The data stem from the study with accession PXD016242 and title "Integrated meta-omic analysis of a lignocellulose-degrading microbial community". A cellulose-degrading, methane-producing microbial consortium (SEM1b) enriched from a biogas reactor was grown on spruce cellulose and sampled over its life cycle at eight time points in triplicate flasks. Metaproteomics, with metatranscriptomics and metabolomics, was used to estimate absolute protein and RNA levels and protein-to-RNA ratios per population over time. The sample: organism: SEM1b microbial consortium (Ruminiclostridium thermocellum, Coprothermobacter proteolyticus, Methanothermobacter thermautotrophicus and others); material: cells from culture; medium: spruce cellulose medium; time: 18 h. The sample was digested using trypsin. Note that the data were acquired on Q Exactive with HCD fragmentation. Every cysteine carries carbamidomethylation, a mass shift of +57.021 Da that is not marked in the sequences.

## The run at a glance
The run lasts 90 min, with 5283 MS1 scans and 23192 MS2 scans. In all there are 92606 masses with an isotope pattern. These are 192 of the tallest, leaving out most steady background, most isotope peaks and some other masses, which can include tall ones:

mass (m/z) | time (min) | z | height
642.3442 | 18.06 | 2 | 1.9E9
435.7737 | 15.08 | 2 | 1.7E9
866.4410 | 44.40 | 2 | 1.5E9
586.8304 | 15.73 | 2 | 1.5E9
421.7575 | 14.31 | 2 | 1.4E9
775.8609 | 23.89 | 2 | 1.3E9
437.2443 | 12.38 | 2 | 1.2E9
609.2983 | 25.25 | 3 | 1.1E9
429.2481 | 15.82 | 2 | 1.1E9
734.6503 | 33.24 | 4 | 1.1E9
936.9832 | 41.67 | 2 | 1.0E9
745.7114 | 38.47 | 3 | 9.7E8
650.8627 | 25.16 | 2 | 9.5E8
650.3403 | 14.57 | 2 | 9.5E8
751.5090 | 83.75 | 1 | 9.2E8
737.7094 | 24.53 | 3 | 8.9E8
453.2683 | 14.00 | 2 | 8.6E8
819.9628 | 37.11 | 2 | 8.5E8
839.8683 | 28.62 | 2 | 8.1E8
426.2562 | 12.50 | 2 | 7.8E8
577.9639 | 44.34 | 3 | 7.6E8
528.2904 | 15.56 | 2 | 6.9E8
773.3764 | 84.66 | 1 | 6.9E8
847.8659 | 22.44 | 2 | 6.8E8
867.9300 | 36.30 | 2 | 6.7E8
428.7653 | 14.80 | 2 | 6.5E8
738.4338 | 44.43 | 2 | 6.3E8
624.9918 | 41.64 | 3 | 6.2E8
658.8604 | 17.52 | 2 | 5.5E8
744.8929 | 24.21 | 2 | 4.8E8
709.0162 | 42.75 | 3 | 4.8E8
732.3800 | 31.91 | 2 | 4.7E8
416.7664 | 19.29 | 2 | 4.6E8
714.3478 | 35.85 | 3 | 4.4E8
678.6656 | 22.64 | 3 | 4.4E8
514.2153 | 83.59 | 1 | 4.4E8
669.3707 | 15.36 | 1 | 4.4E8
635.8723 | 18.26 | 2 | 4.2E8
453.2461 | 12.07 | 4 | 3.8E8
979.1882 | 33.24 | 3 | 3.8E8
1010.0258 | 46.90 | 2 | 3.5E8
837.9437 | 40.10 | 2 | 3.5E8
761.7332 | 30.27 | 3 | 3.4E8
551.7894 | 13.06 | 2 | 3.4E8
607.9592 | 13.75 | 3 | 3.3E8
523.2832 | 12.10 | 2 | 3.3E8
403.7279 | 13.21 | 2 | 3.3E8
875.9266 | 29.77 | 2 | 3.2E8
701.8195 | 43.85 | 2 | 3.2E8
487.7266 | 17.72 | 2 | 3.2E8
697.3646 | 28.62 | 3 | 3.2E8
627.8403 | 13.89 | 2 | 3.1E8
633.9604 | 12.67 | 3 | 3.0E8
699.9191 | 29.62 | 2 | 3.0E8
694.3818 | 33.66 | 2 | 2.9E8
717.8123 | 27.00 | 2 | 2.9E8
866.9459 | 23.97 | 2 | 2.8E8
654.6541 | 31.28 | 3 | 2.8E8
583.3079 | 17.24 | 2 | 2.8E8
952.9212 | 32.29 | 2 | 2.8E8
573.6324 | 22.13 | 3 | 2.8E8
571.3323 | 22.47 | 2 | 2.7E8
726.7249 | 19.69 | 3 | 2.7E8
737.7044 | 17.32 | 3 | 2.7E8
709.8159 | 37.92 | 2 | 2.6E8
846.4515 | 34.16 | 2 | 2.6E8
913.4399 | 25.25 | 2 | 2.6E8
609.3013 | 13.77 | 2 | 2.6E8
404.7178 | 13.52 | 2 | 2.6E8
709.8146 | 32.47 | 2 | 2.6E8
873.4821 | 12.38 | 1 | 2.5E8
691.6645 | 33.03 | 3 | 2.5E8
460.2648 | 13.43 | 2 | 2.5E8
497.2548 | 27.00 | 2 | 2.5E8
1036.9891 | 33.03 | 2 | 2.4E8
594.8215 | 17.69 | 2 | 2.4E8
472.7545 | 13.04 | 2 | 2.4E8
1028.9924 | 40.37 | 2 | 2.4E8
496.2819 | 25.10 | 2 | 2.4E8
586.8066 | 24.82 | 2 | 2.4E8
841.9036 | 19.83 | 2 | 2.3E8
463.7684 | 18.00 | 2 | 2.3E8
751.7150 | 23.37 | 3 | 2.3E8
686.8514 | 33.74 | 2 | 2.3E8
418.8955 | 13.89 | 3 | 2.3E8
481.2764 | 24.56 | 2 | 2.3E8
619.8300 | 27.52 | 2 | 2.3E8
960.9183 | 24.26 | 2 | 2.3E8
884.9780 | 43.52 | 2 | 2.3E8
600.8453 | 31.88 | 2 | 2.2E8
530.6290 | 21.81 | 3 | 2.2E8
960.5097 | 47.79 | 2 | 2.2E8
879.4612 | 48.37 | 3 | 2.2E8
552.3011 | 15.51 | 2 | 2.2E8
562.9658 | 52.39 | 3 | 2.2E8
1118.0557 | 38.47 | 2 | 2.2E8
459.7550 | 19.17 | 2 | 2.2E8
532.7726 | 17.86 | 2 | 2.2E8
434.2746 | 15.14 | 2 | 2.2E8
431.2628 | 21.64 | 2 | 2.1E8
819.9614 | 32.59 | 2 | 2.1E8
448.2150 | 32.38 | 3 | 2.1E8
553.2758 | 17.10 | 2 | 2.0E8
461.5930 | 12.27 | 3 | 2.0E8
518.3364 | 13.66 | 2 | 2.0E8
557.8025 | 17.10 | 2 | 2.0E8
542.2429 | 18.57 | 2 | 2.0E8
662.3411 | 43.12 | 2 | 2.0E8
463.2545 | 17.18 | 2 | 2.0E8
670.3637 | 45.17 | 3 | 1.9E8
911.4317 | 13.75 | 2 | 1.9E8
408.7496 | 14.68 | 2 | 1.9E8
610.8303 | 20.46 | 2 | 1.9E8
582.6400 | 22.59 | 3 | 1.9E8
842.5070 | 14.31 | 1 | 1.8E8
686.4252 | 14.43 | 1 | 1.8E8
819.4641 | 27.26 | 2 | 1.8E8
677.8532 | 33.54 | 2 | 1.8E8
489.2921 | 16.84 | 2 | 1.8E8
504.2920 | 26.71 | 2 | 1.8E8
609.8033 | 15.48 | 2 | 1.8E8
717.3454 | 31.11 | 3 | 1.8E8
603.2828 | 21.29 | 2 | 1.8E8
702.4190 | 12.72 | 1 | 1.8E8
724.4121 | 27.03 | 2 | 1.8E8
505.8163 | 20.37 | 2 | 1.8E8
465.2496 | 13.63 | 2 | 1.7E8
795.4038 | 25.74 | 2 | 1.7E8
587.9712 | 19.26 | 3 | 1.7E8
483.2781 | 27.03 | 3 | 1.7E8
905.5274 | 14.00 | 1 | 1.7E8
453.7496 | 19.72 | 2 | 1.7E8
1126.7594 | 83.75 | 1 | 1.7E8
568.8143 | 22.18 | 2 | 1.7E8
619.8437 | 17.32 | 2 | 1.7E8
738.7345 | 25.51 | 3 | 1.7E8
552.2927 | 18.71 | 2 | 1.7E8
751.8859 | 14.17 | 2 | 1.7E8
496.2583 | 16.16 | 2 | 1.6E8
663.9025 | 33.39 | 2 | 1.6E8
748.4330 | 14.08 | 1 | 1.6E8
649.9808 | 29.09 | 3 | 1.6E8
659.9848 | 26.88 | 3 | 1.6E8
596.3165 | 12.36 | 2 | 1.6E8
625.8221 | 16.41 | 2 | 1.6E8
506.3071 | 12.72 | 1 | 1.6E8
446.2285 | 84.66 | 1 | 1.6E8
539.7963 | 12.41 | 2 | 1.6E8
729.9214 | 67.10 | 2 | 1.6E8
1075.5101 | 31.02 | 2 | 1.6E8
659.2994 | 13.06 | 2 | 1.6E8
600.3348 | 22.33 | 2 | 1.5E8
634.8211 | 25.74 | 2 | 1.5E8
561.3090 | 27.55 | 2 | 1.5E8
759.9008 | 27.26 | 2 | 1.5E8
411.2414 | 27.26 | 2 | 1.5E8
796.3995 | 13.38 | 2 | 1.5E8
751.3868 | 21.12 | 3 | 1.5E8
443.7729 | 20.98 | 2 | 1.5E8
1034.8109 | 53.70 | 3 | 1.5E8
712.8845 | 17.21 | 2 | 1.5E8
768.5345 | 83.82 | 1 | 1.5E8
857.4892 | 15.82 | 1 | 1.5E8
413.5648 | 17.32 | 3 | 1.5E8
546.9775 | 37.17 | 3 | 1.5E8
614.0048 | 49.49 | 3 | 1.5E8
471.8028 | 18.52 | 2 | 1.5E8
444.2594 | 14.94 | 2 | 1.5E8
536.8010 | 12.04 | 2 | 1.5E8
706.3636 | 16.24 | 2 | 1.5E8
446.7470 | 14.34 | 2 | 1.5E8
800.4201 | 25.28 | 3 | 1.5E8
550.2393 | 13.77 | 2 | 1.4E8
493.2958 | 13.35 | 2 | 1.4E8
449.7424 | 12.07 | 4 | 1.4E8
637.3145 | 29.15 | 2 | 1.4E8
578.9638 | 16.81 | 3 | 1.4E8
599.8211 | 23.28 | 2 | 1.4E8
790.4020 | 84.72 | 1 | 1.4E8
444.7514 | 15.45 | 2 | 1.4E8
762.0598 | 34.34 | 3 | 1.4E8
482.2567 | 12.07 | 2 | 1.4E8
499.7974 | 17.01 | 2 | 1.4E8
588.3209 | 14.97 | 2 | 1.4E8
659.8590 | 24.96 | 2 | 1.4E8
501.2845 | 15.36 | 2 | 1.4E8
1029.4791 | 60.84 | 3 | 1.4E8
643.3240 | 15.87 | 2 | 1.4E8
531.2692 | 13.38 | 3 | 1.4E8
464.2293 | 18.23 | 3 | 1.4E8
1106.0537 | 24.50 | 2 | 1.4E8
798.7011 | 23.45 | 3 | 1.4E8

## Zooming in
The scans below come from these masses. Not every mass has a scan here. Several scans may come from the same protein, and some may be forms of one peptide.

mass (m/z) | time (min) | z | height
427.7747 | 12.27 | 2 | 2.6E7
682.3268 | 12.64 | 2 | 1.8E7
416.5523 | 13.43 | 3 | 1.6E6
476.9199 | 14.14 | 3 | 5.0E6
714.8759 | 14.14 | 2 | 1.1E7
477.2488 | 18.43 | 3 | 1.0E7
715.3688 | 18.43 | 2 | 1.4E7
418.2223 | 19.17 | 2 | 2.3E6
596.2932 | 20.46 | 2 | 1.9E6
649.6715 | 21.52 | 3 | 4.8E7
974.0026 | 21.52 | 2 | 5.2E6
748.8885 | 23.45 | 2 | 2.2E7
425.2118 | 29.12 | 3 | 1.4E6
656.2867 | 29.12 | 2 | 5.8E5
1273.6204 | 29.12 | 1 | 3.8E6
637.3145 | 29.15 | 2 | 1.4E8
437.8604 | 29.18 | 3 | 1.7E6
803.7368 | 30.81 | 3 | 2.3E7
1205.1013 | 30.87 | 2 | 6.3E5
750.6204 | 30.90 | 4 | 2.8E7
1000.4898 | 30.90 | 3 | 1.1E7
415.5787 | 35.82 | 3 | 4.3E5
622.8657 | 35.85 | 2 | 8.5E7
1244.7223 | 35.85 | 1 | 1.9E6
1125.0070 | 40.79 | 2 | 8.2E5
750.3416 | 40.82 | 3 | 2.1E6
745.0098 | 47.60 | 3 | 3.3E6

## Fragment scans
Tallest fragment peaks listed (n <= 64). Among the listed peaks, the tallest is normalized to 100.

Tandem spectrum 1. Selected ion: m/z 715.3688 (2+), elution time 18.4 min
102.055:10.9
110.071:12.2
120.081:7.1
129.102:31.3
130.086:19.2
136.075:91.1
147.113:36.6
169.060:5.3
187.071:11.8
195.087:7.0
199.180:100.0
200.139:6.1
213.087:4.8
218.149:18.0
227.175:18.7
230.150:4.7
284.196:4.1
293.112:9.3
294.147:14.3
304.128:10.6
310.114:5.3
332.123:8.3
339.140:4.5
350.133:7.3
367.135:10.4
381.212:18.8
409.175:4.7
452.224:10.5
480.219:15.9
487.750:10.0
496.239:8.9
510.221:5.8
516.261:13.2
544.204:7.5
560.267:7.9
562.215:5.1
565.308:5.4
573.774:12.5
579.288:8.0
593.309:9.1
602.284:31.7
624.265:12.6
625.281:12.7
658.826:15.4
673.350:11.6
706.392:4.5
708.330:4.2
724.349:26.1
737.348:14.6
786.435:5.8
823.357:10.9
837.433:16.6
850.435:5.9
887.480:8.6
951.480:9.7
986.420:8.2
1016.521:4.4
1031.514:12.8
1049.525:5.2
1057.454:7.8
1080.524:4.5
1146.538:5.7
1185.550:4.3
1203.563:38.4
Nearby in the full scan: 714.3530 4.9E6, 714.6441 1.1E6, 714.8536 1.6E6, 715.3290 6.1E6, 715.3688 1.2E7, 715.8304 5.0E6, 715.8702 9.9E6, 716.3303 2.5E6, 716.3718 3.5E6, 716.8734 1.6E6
Proposed sequence: LIGN[+0.9840]GHIVEDYAK
Probability correct: 0.99
Also possible: none
Assigned peaks: 147.113 is y1 +K, 218.149 is y2 +A, 381.212 is y3 +Y, 496.239 is y4 +D, 625.281 is y5 +E, 724.349 is y6 +V, 837.433 is y7 +I, 487.750 is y8(2+) +H, 1031.514 is y9 +G, 516.261 is y9(2+), 1146.538 is y10 +N[+0.9840], 573.774 is y10(2+), 1203.563 is y11 +G, 602.284 is y11(2+), 658.826 is y12(2+) +I, 227.175 is b2 +LI, 284.196 is b3 +G, 593.309 is b6 +N[+0.9840]GH, 706.392 is b7 +I, 1049.525 is b10 +VED, 129.102 is y1-H2O, 130.086 is y1-NH3, 200.139 is y2-H2O, 1185.550 is y11-H2O, 199.180 is a2, 565.308 is a6, 195.087 is int. GH, 310.114 is int. N[+0.9840]GH, 350.133 is int. DYA, 367.135 is int. GN[+0.9840]GH, 102.055 is immonium E, 110.071 is immonium H, 136.075 is immonium Y

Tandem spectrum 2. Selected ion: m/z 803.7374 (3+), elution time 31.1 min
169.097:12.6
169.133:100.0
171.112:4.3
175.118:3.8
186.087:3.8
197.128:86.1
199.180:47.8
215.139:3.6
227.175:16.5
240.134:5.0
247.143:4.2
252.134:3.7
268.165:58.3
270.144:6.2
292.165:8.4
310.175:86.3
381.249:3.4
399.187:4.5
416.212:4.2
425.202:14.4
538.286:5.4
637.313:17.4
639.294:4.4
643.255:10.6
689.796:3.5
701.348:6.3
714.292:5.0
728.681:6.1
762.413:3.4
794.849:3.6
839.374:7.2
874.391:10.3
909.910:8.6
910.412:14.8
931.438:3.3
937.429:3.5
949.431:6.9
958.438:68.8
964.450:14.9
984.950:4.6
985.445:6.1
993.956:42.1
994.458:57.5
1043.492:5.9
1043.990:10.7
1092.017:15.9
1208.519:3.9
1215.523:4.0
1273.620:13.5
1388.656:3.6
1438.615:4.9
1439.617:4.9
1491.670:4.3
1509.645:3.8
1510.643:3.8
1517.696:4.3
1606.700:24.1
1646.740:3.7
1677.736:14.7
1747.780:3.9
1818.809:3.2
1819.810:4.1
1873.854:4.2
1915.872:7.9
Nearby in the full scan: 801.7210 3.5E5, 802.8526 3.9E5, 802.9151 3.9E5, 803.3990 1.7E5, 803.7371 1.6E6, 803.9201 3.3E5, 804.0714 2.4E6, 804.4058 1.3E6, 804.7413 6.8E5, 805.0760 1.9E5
Proposed sequence: IIPVAPATEEDWRTEYLDYK
Probability correct: 0.99
Also possible: none
Assigned peaks: 310.175 is y2 +YK, 425.202 is y3 +D, 538.286 is y4 +L, 701.348 is y5 +Y, 931.438 is y7 +TE, 1273.620 is y9 +WR, 637.313 is y9(2+), 1388.656 is y10 +D, 1517.696 is y11 +E, 1646.740 is y12 +E, 1747.780 is y13 +T, 874.391 is y13(2+), 1818.809 is y14 +A, 909.910 is y14(2+), 1915.872 is y15 +P, 958.438 is y15(2+), 993.956 is y16(2+) +A, 1043.492 is y17(2+) +V, 1092.017 is y18(2+) +P, 227.175 is b2 +II, 292.165 is y2-H2O, 949.431 is y15-H2O(2+), 984.950 is y16-H2O(2+), 985.445 is y16-NH3(2+), 199.180 is a2, 169.097 is int. AP, 169.133 is int. PV-CO, 171.112 is int. VA, 197.128 is int. PV, 240.134 is int. APA, 252.134 is int. PAT-H2O, 268.165 is int. PVA, 270.144 is int. PAT, 381.249 is int. IPVA, 399.187 is int. PATE, 643.255 is int. PATEED, 910.412 is y14(2+) M+1, 994.458 is y16(2+) M+1, 1043.990 is y17(2+) M+1, 1819.810 is y14 M+1

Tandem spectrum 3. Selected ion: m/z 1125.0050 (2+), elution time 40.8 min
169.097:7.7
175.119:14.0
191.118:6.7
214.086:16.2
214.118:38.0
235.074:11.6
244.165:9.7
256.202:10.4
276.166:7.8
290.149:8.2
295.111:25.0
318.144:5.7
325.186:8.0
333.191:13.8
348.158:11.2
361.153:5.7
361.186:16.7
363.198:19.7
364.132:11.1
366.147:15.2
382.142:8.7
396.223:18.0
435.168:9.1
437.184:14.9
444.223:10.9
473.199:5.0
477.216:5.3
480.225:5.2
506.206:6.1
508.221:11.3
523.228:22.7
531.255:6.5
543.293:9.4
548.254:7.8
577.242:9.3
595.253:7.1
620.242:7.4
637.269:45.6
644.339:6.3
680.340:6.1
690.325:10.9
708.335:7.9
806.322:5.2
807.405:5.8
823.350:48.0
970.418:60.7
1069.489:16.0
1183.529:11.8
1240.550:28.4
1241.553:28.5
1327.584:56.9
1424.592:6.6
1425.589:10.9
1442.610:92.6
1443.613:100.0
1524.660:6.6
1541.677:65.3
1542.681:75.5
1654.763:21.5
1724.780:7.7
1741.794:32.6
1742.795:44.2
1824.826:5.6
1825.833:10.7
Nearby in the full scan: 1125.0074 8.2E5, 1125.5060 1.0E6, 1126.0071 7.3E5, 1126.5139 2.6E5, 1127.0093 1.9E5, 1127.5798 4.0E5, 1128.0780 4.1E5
Proposed sequence: AAAFM[+15.9949]SLVDSGNVFWNCSTR
Probability correct: 0.99
Also possible: none
Assigned peaks: 175.119 is y1 +R, 276.166 is y2 +T, 363.198 is y3 +S, 523.228 is y4 +C, 637.269 is y5 +N, 823.350 is y6 +W, 970.418 is y7 +F, 1069.489 is y8 +V, 1183.529 is y9 +N, 1240.550 is y10 +G, 1327.584 is y11 +S, 1442.610 is y12 +D, 1541.677 is y13 +V, 1654.763 is y14 +L, 1741.794 is y15 +S, 214.118 is b3 +AAA, 361.186 is b4 +F, 508.221 is b5 +M[+15.9949], 595.253 is b6 +S, 708.335 is b7 +L, 807.405 is b8 +V, 506.206 is y4-NH3, 620.242 is y5-NH3, 806.322 is y6-NH3, 1424.592 is y12-H2O, 1425.589 is y12-NH3, 1524.660 is y13-NH3, 1724.780 is y15-NH3, 1824.826 is y16-CH4SO, 444.223 is b5-CH4SO, 531.255 is b6-CH4SO, 577.242 is b6-H2O, 644.339 is b7-CH4SO, 690.325 is b7-H2O, 333.191 is a4, 480.225 is a5, 680.340 is a7, 235.074 is int. M[+15.9949]S, 290.149 is int. AAF, 295.111 is int. FM[+15.9949], 348.158 is int. M[+15.9949]SL, 364.132 is int. FM[+15.9949]S-H2O, 366.147 is int. AFM[+15.9949], 382.142 is int. FM[+15.9949]S, 437.184 is int. AAFM[+15.9949], 1241.553 is y10 M+1, 1443.613 is y12 M+1, 1542.681 is y13 M+1, 1742.795 is y15 M+1, 1825.833 is y16-CH4SO M+1

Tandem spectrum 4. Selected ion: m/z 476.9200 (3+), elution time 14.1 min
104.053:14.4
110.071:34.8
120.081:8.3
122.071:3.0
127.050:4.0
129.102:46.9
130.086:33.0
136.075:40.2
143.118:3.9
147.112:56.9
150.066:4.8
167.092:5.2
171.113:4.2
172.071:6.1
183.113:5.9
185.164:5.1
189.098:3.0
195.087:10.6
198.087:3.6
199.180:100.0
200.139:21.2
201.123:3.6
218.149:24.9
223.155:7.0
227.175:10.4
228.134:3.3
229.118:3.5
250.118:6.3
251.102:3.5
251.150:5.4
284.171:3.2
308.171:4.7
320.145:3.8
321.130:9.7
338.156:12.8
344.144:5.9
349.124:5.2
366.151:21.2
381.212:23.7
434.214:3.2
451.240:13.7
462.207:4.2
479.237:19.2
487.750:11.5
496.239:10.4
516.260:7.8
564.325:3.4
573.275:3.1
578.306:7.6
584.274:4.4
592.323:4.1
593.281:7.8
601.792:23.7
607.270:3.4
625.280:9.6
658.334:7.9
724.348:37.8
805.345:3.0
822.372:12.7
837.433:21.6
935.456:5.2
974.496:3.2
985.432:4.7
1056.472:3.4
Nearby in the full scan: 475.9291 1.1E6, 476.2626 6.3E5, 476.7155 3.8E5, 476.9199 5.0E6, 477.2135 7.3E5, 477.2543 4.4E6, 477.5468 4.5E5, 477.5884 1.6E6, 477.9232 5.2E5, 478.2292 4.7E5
Compared with scan 1, the neutral mass is about 0.98 Da lighter. Recurring here: that scan's y2, y3, y4, y5, y6, y7, y8(2+) and y9(2+). Moved by the same mass, divided by the ion's charge: scan 1's b6 to 592.323, y10(2+) to 573.275, y11(2+) to 601.792, y12(2+) to 658.334.
Proposed sequence: LIGNGHIVEDYAK
Probability correct: 0.99
Also possible: none
Assigned peaks: 147.112 is y1 +K, 218.149 is y2 +A, 381.212 is y3 +Y, 496.239 is y4 +D, 625.280 is y5 +E, 724.348 is y6 +V, 837.433 is y7 +I, 974.496 is y8 +H, 487.750 is y8(2+), 516.260 is y9(2+) +G, 573.275 is y10(2+) +N, 601.792 is y11(2+) +G, 658.334 is y12(2+) +I, 227.175 is b2 +LI, 592.323 is b6, 129.102 is y1-H2O, 130.086 is y1-NH3, 200.139 is y2-H2O, 201.123 is y2-NH3, 607.270 is y5-H2O, 479.237 is y8-NH3(2+), 593.281 is y11-NH3(2+), 199.180 is a2, 564.325 is a6, 143.118 is int. IG-CO, 167.092 is int. GH-CO, 171.113 is int. IG, 172.071 is int. GN, 195.087 is int. GH, 223.155 is int. HI-CO, 229.118 is int. VE, 251.150 is int. HI, 308.171 is int. GHI, 344.144 is int. VED, 366.151 is int. GNGH, 110.071 is immonium H, 136.075 is immonium Y

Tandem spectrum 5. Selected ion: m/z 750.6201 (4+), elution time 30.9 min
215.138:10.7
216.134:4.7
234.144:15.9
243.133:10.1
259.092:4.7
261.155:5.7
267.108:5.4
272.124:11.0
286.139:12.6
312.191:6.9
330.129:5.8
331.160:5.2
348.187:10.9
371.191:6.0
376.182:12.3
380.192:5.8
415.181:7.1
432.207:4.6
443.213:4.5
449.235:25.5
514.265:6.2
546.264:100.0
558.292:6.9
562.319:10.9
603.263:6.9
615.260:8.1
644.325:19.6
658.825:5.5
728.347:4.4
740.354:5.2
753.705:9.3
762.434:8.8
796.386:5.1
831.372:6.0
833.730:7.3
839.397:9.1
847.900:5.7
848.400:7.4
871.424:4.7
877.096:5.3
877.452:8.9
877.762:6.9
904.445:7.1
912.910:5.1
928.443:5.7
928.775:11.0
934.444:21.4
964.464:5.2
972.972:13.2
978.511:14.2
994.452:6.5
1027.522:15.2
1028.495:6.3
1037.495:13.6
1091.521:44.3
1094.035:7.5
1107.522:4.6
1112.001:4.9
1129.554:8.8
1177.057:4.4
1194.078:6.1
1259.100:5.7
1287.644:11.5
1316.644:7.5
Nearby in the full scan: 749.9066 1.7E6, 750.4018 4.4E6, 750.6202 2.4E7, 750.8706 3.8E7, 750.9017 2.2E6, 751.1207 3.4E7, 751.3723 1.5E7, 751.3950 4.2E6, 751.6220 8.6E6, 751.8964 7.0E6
Proposed sequence: VVGDLEEAIEHINTYGSGHTDSIITNSK
Probability correct: 0.99
Also possible: none
Assigned peaks: 234.144 is y2 +SK, 348.187 is y3 +N, 449.235 is y4 +T, 562.319 is y5 +I, 762.434 is y7 +SI, 978.511 is y9 +TD, 558.292 is y10(2+) +H, 1316.644 is y13 +GSG, 658.825 is y13(2+), 740.354 is y14(2+) +Y, 847.900 is y16(2+) +NT, 904.445 is y17(2+) +I, 972.972 is y18(2+) +H, 1037.495 is y19(2+) +E, 1094.035 is y20(2+) +I, 1129.554 is y21(2+) +A, 1194.078 is y22(2+) +E, 796.386 is y22(3+), 839.397 is y23(3+) +E, 877.096 is y24(3+) +L, 934.444 is y26(3+) +GD, 371.191 is b4, 216.134 is y2-H2O, 331.160 is y3-NH3, 432.207 is y4-NH3, 964.464 is y18-NH3(2+), 1028.495 is y19-H2O(2+), 1287.644 is b12-H2O, 215.138 is int. IT, 243.133 is int. LE, 259.092 is int. EE, 267.108 is int. EH, 272.124 is int. VGD, 286.139 is int. GDL, 330.129 is int. EEA, 380.192 is int. IEH, 415.181 is int. GDLE, 443.213 is int. LEEA, 848.400 is y16(2+) M+1

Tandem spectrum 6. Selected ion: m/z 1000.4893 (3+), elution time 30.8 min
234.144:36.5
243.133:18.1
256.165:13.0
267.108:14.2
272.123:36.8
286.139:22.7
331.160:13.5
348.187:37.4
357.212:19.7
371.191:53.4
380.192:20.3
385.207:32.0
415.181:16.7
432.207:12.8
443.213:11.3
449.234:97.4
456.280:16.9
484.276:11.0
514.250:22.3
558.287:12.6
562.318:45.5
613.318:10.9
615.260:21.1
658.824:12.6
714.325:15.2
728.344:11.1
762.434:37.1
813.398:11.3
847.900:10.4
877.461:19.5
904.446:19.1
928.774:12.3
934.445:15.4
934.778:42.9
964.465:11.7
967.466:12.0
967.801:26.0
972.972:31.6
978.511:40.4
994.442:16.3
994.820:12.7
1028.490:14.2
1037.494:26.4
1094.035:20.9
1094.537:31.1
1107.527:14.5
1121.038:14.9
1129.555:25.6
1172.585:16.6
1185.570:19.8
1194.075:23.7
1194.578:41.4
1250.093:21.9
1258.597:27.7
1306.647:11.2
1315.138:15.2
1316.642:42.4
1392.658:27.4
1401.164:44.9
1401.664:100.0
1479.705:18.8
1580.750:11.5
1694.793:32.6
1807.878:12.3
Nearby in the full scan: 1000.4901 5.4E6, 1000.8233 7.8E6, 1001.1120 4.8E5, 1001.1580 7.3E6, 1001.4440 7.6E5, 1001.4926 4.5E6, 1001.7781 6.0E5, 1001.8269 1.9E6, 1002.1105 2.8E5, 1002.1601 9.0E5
The same neutral mass as scan 5, in a different charge state and at about the same time. The peaks in common include scan 5's y13(2+), y16(2+), y17(2+), y18(2+), y19(2+), y20(2+), y21(2+) and y22(2+).
Proposed sequence: VVGDLEEAIEHINTYGSGHTDSIITNSK
Probability correct: 0.99
Also possible: none
Assigned peaks: 234.144 is y2 +SK, 348.187 is y3 +N, 449.234 is y4 +T, 562.318 is y5 +I, 762.434 is y7 +SI, 877.461 is y8 +D, 978.511 is y9 +T, 558.287 is y10(2+) +H, 1172.585 is y11 +G, 1316.642 is y13 +GS, 658.824 is y13(2+), 1479.705 is y14 +Y, 1580.750 is y15 +T, 1694.793 is y16 +N, 847.900 is y16(2+), 1807.878 is y17 +I, 904.446 is y17(2+), 972.972 is y18(2+) +H, 1037.494 is y19(2+) +E, 1094.035 is y20(2+) +I, 1129.555 is y21(2+) +A, 1194.075 is y22(2+) +E, 1258.597 is y23(2+) +E, 1315.138 is y24(2+) +L, 1401.164 is y26(2+) +GD, 967.466 is y27(3+) +V, 256.165 is b3 +VVG, 371.191 is b4 +D, 484.276 is b5 +L, 613.318 is b6 +E, 813.398 is b8 +EA, 331.160 is y3-NH3, 432.207 is y4-NH3, 964.465 is y18-NH3(2+), 1028.490 is y19-H2O(2+), 1121.038 is y21-NH3(2+), 1185.570 is y22-NH3(2+), 1250.093 is y23-NH3(2+), 1392.658 is y26-NH3(2+), 934.445 is b18-NH3(2+), 456.280 is a5, 994.820 is precursor-NH3(3+), 243.133 is int. LE, 267.108 is int. EH, 272.123 is int. VGD, 286.139 is int. GDL, 380.192 is int. IEH, 385.207 is int. VGDL, 415.181 is int. GDLE, 443.213 is int. LEEA, 967.801 is y27(3+) M+1, 1094.537 is y20(2+) M+1, 1194.578 is y22(2+) M+1, 1401.664 is y26(2+) M+1

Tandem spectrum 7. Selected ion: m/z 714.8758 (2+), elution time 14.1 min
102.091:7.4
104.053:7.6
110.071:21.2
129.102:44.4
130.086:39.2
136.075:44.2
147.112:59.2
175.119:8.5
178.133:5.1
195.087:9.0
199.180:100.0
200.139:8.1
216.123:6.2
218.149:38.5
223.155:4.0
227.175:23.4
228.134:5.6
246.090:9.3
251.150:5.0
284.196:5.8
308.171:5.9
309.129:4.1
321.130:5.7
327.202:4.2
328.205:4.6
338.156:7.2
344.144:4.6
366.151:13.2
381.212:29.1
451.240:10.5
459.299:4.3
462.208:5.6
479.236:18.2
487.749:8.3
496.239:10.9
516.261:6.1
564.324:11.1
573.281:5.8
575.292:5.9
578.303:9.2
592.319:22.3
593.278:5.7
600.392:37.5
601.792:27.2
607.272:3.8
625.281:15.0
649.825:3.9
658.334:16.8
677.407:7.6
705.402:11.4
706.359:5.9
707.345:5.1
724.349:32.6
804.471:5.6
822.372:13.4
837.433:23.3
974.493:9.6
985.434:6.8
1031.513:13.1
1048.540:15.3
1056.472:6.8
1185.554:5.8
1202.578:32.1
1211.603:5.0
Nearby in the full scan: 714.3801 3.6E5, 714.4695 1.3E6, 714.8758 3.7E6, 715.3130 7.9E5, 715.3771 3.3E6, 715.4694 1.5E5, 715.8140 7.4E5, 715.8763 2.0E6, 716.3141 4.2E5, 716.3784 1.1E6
Same neutral mass as scan 4, at another charge and at about the same time. Shared peaks include scan 4's y6, y7, y8, y8(2+), y9(2+), y10(2+), y11(2+) and y12(2+).
Proposed sequence: LIGNGHIVEDYAK
Probability correct: 0.99
Also possible: none
Assigned peaks: 147.112 is y1 +K, 218.149 is y2 +A, 381.212 is y3 +Y, 496.239 is y4 +D, 625.281 is y5 +E, 724.349 is y6 +V, 837.433 is y7 +I, 974.493 is y8 +H, 487.749 is y8(2+), 1031.513 is y9 +G, 516.261 is y9(2+), 573.281 is y10(2+) +N, 1202.578 is y11 +G, 601.792 is y11(2+), 658.334 is y12(2+) +I, 227.175 is b2 +LI, 284.196 is b3 +G, 592.319 is b6 +NGH, 705.402 is b7 +I, 804.471 is b8 +V, 1048.540 is b10 +ED, 1211.603 is b11 +Y, 129.102 is y1-H2O, 130.086 is y1-NH3, 200.139 is y2-H2O, 607.272 is y5-H2O, 479.236 is y8-NH3(2+), 1185.554 is y11-NH3, 593.278 is y11-NH3(2+), 649.825 is y12-NH3(2+), 575.292 is b6-NH3, 199.180 is a2, 564.324 is a6, 677.407 is a7, 706.359 is precursor-NH3(2+), 195.087 is int. GH, 223.155 is int. HI-CO, 251.150 is int. HI, 308.171 is int. GHI, 309.129 is int. NGH, 344.144 is int. VED, 366.151 is int. GNGH, 110.071 is immonium H, 136.075 is immonium Y

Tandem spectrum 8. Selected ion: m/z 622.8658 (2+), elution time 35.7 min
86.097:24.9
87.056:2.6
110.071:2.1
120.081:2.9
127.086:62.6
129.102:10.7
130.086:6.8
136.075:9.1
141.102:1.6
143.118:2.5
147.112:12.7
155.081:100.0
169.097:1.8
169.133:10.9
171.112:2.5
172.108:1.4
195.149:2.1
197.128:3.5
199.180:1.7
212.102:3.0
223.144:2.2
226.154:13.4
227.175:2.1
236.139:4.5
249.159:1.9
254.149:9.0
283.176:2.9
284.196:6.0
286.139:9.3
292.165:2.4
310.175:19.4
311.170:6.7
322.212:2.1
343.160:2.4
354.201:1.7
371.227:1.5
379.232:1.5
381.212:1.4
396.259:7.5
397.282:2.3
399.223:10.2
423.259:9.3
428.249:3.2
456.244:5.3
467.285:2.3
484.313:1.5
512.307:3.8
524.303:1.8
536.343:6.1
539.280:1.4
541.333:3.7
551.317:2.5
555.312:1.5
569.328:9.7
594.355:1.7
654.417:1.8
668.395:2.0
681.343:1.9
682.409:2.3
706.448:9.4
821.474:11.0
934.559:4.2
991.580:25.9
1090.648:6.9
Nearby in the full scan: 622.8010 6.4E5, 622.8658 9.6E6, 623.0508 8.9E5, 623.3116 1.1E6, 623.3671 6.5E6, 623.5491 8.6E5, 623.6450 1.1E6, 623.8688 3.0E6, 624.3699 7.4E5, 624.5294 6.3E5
Proposed sequence: GPVGLDGLLIYK
Probability correct: 0.99
Also possible: none
Assigned peaks: 147.112 is y1 +K, 310.175 is y2 +Y, 423.259 is y3 +I, 536.343 is y4 +L, 706.448 is y6 +GL, 821.474 is y7 +D, 934.559 is y8 +L, 991.580 is y9 +G, 1090.648 is y10 +V, 594.355 is y11(2+) +P, 155.081 is b2 +GP, 254.149 is b3 +V, 311.170 is b4 +G, 539.280 is b6 +LD, 129.102 is y1-H2O, 130.086 is y1-NH3, 292.165 is y2-H2O, 236.139 is b3-H2O, 127.086 is a2, 226.154 is a3, 283.176 is a4, 143.118 is int. GL-CO, 169.133 is int. PV-CO, 171.112 is int. GL, 197.128 is int. PV, 199.180 is int. LL-CO, 227.175 is int. LL, 284.196 is int. GLL, 286.139 is int. GLD, 343.160 is int. GLDG, 397.282 is int. GLLI, 399.223 is int. LDGL, 86.097 is immonium L/I, 136.075 is immonium Y

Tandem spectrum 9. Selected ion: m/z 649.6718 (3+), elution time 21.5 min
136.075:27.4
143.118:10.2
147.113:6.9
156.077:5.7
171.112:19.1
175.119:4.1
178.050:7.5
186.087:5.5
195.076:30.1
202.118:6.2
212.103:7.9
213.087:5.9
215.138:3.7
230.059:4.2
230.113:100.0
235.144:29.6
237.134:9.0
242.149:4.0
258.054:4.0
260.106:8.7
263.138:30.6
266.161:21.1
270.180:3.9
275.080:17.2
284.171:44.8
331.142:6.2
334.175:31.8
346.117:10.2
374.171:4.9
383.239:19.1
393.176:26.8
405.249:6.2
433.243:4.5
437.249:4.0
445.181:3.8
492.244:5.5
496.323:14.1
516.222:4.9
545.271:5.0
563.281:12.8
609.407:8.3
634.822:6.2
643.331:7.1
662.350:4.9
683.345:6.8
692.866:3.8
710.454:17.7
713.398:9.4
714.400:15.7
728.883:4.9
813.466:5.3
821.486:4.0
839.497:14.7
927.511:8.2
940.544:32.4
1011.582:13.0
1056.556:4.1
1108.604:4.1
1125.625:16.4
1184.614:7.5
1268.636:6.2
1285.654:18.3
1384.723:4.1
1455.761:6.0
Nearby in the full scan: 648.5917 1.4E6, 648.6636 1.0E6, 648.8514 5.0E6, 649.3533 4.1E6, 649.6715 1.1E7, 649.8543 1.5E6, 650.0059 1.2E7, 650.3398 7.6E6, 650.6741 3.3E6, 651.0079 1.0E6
Proposed sequence: TQYVAVCNATETLLVHK
Probability correct: 0.99
Also possible: none
Assigned peaks: 147.113 is y1 +K, 284.171 is y2 +H, 383.239 is y3 +V, 496.323 is y4 +L, 609.407 is y5 +L, 710.454 is y6 +T, 839.497 is y7 +E, 940.544 is y8 +T, 1011.582 is y9 +A, 1125.625 is y10 +N, 1285.654 is y11 +C, 643.331 is y11(2+), 1384.723 is y12 +V, 692.866 is y12(2+), 1455.761 is y13 +A, 230.113 is b2 +TQ, 393.176 is b3 +Y, 492.244 is b4 +V, 563.281 is b5 +A, 662.350 is b6 +V, 266.161 is y2-H2O, 821.486 is y7-H2O, 1108.604 is y10-NH3, 1268.636 is y11-NH3, 634.822 is y11-NH3(2+), 212.103 is b2-H2O, 213.087 is b2-NH3, 545.271 is b5-H2O, 202.118 is a2, 143.118 is int. VA-CO, 171.112 is int. VA, 186.087 is int. NA, 215.138 is int. TL, 235.144 is int. YV-CO, 237.134 is int. VH, 260.106 is int. VC, 263.138 is int. YV, 270.180 is int. VAV, 275.080 is int. CN, 331.142 is int. AVC, 334.175 is int. YVA, 346.117 is int. CNA, 433.243 is int. YVAV, 136.075 is immonium Y

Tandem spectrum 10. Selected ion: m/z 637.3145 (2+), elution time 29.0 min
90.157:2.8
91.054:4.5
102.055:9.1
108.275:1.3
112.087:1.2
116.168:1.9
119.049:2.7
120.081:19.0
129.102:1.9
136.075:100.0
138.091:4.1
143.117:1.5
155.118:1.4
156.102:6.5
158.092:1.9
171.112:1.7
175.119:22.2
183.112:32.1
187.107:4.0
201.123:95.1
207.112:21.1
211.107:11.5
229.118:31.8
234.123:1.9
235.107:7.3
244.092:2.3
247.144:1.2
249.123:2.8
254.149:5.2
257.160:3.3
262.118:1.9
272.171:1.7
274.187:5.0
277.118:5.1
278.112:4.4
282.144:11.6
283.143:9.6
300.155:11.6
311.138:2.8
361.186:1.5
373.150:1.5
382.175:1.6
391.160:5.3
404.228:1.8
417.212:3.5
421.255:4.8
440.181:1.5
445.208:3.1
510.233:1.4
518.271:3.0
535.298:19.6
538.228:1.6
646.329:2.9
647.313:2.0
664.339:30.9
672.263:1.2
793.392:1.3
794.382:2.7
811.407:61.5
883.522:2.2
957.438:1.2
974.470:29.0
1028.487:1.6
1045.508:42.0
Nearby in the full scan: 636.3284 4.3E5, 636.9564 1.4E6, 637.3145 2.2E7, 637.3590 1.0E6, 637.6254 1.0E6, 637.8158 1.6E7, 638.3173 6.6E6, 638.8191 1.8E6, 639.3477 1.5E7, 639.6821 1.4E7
Proposed sequence: EVAYFENFVR
Probability correct: 0.99
Also possible: none
Assigned peaks: 175.119 is y1 +R, 274.187 is y2 +V, 421.255 is y3 +F, 535.298 is y4 +N, 664.339 is y5 +E, 811.407 is y6 +F, 974.470 is y7 +Y, 1045.508 is y8 +A, 229.118 is b2 +EV, 300.155 is b3 +A, 158.092 is y1-NH3, 257.160 is y2-NH3, 404.228 is y3-NH3, 518.271 is y4-NH3, 646.329 is y5-H2O, 647.313 is y5-NH3, 793.392 is y6-H2O, 794.382 is y6-NH3, 957.438 is y7-NH3, 1028.487 is y8-NH3, 211.107 is b2-H2O, 282.144 is b3-H2O, 445.208 is b4-H2O, 102.055 is a1, 201.123 is a2, 143.117 is int. VA-CO, 171.112 is int. VA, 207.112 is int. AY-CO, 234.123 is int. NF-CO, 235.107 is int. AY, 244.092 is int. EN, 247.144 is int. FV, 249.123 is int. FE-CO, 262.118 is int. NF, 277.118 is int. FE, 283.143 is int. YF-CO, 311.138 is int. YF, 361.186 is int. NFV, 373.150 is int. FEN-H2O, 382.175 is int. AYF, 391.160 is int. FEN, 440.181 is int. YFE, 538.228 is int. FENF, 112.087 is immonium R-NH3, 120.081 is immonium F, 136.075 is immonium Y

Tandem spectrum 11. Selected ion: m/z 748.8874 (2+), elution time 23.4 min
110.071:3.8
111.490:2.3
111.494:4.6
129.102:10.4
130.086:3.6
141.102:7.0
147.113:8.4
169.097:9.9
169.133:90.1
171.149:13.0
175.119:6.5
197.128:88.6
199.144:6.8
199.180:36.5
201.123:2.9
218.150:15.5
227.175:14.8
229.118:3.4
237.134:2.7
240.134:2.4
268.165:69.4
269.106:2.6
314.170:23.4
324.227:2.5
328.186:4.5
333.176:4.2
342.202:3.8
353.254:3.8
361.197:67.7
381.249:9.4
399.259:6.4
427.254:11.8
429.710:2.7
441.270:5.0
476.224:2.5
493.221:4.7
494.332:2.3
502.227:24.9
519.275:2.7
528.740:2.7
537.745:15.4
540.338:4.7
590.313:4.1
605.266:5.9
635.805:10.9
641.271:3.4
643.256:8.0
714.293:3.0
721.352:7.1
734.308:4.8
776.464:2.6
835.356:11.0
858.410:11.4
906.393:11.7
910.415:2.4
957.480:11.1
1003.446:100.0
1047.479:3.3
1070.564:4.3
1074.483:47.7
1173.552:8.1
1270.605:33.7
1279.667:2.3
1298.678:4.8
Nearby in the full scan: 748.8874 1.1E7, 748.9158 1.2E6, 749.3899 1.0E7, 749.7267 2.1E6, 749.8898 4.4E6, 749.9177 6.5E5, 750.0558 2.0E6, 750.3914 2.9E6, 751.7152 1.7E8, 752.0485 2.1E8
Against scan 2, the neutral mass is about 912.43 Da lighter. The peaks in common include scan 2's b2. Moved by the same mass: that scan's y9 to 361.197 (y2 here), y10 to 476.224 (y3 here), y11 to 605.266 (y4 here), y12 to 734.308 (y5 here), y13 to 835.356 (y6 here).
Proposed sequence: IIPVAPATEEDWR
Probability correct: 0.99
Also possible: none
Assigned peaks: 175.119 is y1 +R, 361.197 is y2 +W, 476.224 is y3 +D, 605.266 is y4 +E, 734.308 is y5 +E, 835.356 is y6 +T, 906.393 is y7 +A, 1003.446 is y8 +P, 502.227 is y8(2+), 1074.483 is y9 +A, 537.745 is y9(2+), 1173.552 is y10 +V, 1270.605 is y11 +P, 635.805 is y11(2+), 227.175 is b2 +II, 324.227 is b3 +P, 494.332 is b5 +VA, 493.221 is y8-H2O(2+), 528.740 is y9-H2O(2+), 199.180 is a2, 141.102 is int. AP-CO, 169.097 is int. AP, 169.133 is int. PV-CO, 197.128 is int. PV, 240.134 is int. APA, 268.165 is int. PVA, 381.249 is int. IPVA, 643.256 is int. PATEED

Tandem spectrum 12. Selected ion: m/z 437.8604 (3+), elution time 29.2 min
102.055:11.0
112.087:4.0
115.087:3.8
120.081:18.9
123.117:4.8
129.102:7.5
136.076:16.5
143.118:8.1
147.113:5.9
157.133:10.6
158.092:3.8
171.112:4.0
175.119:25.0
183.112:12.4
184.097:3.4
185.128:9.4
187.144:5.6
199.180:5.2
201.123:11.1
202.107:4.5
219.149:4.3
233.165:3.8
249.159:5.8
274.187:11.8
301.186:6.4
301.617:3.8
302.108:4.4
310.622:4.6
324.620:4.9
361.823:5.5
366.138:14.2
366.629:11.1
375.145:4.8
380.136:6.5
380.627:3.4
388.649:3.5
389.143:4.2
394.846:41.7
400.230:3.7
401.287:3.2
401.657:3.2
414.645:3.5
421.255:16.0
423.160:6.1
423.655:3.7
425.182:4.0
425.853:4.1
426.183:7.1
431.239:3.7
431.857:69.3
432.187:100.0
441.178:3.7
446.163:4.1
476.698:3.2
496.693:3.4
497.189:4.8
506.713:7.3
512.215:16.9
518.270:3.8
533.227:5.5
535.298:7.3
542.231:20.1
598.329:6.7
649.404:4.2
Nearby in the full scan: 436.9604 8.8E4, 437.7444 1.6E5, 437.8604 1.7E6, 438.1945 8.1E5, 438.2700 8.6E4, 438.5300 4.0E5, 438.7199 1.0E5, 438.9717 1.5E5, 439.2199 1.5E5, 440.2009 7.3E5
Against scan 10, this peptide measures about 37.94 Da heavier. Shared peaks include scan 10's y1, y2, y3 and y4.
Proposed sequence: EVAYFENFVR with a calcium ion in place of two protons (+37.947 Da); the site is not settled
Probability correct: 0.90
Also possible: none
Assigned peaks: 175.119 is y1 +R, 274.187 is y2 +V, 421.255 is y3 +F, 535.298 is y4 +N, 425.182 is y6(2+) +FE[+37.9469], 506.713 is y7(2+) +Y, 542.231 is y8(2+) +A, 361.823 is y8(3+), 394.846 is y9(3+) +V, 158.092 is y1-NH3, 518.270 is y4-NH3, 533.227 is y8-H2O(2+), 102.055 is a1, 201.123 is a2, 431.857 is precursor-H2O(3+), 432.187 is precursor-NH3(3+), 143.118 is int. VA-CO, 171.112 is int. VA, 112.087 is immonium R-NH3, 120.081 is immonium F, 136.076 is immonium Y

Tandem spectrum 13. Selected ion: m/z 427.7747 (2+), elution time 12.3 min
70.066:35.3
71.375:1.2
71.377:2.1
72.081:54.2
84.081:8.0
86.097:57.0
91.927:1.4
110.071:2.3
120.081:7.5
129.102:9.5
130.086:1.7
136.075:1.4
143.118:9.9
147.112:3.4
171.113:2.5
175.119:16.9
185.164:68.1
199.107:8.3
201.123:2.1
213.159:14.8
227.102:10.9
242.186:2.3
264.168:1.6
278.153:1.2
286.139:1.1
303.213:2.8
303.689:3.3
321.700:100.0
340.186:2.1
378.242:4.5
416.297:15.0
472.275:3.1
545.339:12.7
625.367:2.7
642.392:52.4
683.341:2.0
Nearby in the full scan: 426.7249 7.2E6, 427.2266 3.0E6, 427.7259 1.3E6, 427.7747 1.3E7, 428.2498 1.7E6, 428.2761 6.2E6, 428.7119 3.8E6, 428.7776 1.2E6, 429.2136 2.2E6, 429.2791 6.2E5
Proposed sequence: VLPELKR
Probability correct: 0.95
Also possible: none
Assigned peaks: 175.119 is y1 +R, 303.213 is y2 +K, 416.297 is y3 +L, 545.339 is y4 +E, 642.392 is y5 +P, 321.700 is y5(2+), 378.242 is y6(2+) +L, 213.159 is b2 +VL, 264.168 is y4-H2O(2+), 625.367 is y5-NH3, 185.164 is a2, 199.107 is int. PE-CO, 227.102 is int. PE, 242.186 is int. LK, 340.186 is int. LPE, 70.066 is immonium P, 72.081 is immonium V, 84.081 is immonium K-NH3, 86.097 is immonium L/I

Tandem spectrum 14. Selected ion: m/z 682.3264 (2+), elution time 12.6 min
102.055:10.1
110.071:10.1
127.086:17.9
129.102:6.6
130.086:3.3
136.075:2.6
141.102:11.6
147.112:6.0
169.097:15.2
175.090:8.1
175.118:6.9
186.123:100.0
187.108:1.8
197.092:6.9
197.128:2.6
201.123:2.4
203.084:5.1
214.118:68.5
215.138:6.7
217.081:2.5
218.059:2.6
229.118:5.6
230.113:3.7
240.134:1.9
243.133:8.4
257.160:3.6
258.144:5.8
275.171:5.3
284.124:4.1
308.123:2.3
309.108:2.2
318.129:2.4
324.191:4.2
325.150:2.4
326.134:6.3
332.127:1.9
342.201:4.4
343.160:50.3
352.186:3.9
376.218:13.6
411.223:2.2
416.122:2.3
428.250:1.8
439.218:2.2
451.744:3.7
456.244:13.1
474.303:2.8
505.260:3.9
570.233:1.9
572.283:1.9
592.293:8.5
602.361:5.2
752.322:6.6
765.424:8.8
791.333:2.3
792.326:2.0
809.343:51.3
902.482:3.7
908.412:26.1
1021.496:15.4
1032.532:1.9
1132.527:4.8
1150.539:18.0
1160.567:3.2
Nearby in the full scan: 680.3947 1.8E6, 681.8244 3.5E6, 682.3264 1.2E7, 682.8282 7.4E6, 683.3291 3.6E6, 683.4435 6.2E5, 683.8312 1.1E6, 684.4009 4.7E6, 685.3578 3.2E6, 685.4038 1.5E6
Proposed sequence: NVELVGCSETQK
Probability correct: 0.99
Also possible: none
Assigned peaks: 147.112 is y1 +K, 275.171 is y2 +Q, 376.218 is y3 +T, 505.260 is y4 +E, 592.293 is y5 +S, 752.322 is y6 +C, 809.343 is y7 +G, 908.412 is y8 +V, 1021.496 is y9 +L, 1150.539 is y10 +E, 214.118 is b2 +NV, 343.160 is b3 +E, 456.244 is b4 +L, 129.102 is y1-H2O, 130.086 is y1-NH3, 257.160 is y2-H2O, 258.144 is y2-NH3, 791.333 is y7-H2O, 1132.527 is y10-H2O, 197.092 is b2-NH3, 325.150 is b3-H2O, 326.134 is b3-NH3, 439.218 is b4-NH3, 186.123 is a2, 428.250 is a4, 201.123 is int. VE-CO, 215.138 is int. EL-CO, 217.081 is int. SE, 218.059 is int. GC, 229.118 is int. VE, 230.113 is int. TQ, 243.133 is int. EL, 318.129 is int. SET, 324.191 is int. VEL-H2O, 342.201 is int. VEL, 102.055 is immonium E

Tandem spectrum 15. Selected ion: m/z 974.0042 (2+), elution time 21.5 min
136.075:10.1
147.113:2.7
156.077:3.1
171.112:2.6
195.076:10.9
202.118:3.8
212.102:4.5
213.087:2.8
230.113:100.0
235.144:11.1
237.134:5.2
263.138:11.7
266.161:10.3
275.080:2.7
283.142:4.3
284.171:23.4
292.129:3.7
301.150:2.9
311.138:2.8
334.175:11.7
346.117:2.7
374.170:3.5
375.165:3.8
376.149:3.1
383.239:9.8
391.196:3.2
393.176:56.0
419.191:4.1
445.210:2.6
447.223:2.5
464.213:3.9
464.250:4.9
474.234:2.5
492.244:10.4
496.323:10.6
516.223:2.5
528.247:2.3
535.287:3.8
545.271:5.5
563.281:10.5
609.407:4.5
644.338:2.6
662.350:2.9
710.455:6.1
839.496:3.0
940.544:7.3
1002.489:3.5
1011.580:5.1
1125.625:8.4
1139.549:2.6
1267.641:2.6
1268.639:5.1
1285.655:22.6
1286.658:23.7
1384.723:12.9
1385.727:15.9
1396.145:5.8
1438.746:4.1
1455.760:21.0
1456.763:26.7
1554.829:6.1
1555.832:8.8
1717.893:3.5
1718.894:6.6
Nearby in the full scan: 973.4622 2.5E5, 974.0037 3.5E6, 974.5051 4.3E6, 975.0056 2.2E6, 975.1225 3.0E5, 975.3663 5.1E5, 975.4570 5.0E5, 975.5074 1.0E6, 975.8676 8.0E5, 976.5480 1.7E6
The same neutral mass as scan 9, at another charge and at about the same time. The peaks in common include that scan's y6, y7, y8, y9, y10, y11, y12 and y13.
Proposed sequence: TQYVAVCNATETLLVHK
Probability correct: 0.99
Also possible: none
Assigned peaks: 147.113 is y1 +K, 284.171 is y2 +H, 383.239 is y3 +V, 496.323 is y4 +L, 609.407 is y5 +L, 710.455 is y6 +T, 839.496 is y7 +E, 940.544 is y8 +T, 1011.580 is y9 +A, 1125.625 is y10 +N, 1285.655 is y11 +C, 1384.723 is y12 +V, 1455.760 is y13 +A, 1554.829 is y14 +V, 1717.893 is y15 +Y, 230.113 is b2 +TQ, 393.176 is b3 +Y, 492.244 is b4 +V, 563.281 is b5 +A, 662.350 is b6 +V, 266.161 is y2-H2O, 1267.641 is y11-H2O, 1268.639 is y11-NH3, 1438.746 is y13-NH3, 212.102 is b2-H2O, 213.087 is b2-NH3, 375.165 is b3-H2O, 376.149 is b3-NH3, 474.234 is b4-H2O, 545.271 is b5-H2O, 644.338 is b6-H2O, 202.118 is a2, 464.250 is a4, 535.287 is a5, 171.112 is int. VA, 235.144 is int. YV-CO, 237.134 is int. VH, 263.138 is int. YV, 275.080 is int. CN, 292.129 is int. QY, 334.175 is int. YVA, 346.117 is int. CNA, 391.196 is int. QYV, 136.075 is immonium Y, 1286.658 is y11 M+1, 1385.727 is y12 M+1, 1456.763 is y13 M+1, 1555.832 is y14 M+1, 1718.894 is y15 M+1

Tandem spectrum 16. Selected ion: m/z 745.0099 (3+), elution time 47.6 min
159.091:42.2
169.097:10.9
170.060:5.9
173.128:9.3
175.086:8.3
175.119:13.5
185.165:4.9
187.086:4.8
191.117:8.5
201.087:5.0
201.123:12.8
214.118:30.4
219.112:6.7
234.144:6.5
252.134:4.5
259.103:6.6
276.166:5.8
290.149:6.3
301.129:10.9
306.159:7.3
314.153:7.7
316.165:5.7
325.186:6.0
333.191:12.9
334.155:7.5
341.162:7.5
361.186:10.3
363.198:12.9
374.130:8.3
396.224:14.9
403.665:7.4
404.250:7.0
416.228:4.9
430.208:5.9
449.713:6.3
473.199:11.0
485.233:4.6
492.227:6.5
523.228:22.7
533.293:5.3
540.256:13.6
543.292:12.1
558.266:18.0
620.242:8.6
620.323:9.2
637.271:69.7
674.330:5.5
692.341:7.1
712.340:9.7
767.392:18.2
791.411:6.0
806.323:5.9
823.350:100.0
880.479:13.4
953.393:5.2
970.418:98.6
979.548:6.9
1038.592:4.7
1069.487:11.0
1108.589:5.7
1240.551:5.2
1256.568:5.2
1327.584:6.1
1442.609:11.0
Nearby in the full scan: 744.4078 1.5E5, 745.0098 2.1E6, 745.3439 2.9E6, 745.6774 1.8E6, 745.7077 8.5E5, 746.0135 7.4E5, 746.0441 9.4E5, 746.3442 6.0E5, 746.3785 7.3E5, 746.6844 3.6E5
Relative to scan 3, the neutral mass is about 15.99 Da lighter. The peaks in common include that scan's y4, y5, y6, y7, y8, y10, y11 and y12. Shifted by that mass: scan 3's b5 to 492.227, b7 to 692.341, b8 to 791.411.
Proposed sequence: AAAFMSLVDSGNVFWNCSTR
Probability correct: 0.99
Also possible: none
Assigned peaks: 175.119 is y1 +R, 276.166 is y2 +T, 363.198 is y3 +S, 523.228 is y4 +C, 637.271 is y5 +N, 823.350 is y6 +W, 970.418 is y7 +F, 1069.487 is y8 +V, 1240.551 is y10 +GN, 1327.584 is y11 +S, 1442.609 is y12 +D, 214.118 is b3 +AAA, 361.186 is b4 +F, 492.227 is b5 +M, 692.341 is b7 +SL, 791.411 is b8 +V, 620.242 is y5-NH3, 806.323 is y6-NH3, 403.665 is y6-NH3(2+), 953.393 is y7-NH3, 674.330 is b7-H2O, 333.191 is a4, 173.128 is int. SL-CO, 191.117 is int. AF-CO, 201.123 is int. SL, 219.112 is int. AF, 259.103 is int. SGN, 290.149 is int. AAF, 301.129 is int. WN, 306.159 is int. FW-CO, 334.155 is int. FW, 374.130 is int. DSGN, 159.091 is immonium W

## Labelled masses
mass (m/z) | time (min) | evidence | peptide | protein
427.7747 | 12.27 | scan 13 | VLPELKR | proA
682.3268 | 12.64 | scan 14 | NVELVGCSETQK | proA
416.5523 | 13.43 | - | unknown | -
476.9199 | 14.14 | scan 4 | LIGNGHIVEDYAK | proA
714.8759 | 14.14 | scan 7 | LIGNGHIVEDYAK | proA
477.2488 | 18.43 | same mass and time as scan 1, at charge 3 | LIGN[+0.9840]GHIVEDYAK | proA
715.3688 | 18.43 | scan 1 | LIGN[+0.9840]GHIVEDYAK | proA
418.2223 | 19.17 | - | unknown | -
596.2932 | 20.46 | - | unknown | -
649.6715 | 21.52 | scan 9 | TQYVAVCNATETLLVHK | proA
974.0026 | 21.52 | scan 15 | TQYVAVCNATETLLVHK | proA
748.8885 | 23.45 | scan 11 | IIPVAPATEEDWR | proA
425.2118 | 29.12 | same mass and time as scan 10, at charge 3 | EVAYFENFVR | pgi
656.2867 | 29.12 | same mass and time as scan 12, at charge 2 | EVAYFENFVR plus a calcium ion in place of two protons (+37.947 Da), site not determined | pgi
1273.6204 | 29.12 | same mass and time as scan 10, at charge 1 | EVAYFENFVR | pgi
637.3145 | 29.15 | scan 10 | EVAYFENFVR | pgi
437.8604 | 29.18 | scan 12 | EVAYFENFVR + a calcium ion in place of two protons (+37.947 Da) (site open) | pgi
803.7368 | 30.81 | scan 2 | IIPVAPATEEDWRTEYLDYK | proA
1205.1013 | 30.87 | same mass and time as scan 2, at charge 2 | IIPVAPATEEDWRTEYLDYK | proA
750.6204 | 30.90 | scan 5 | VVGDLEEAIEHINTYGSGHTDSIITNSK | proA
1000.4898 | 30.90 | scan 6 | VVGDLEEAIEHINTYGSGHTDSIITNSK | proA
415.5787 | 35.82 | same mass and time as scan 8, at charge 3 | GPVGLDGLLIYK | proA
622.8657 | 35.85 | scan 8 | GPVGLDGLLIYK | proA
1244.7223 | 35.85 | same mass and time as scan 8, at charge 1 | GPVGLDGLLIYK | proA
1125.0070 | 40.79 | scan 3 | AAAFM[+15.9949]SLVDSGNVFWNCSTR | proA
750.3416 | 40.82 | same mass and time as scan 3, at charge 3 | AAAFM[+15.9949]SLVDSGNVFWNCSTR | proA
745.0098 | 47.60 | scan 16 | AAAFMSLVDSGNVFWNCSTR | proA

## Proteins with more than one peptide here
- Scans 1, 2, 3, 4, 5, 6, 7, 8, 9, 11, 13, 14, 15 and 16: 9 peptides of Gamma-glutamyl phosphate reductase (proA, A3DC22, Acetivibrio thermocellus). These scans cover residues 246-262, 268-274, 280-311, 316-343, 346-365, 389-400 and 403-415 of its 431 residues.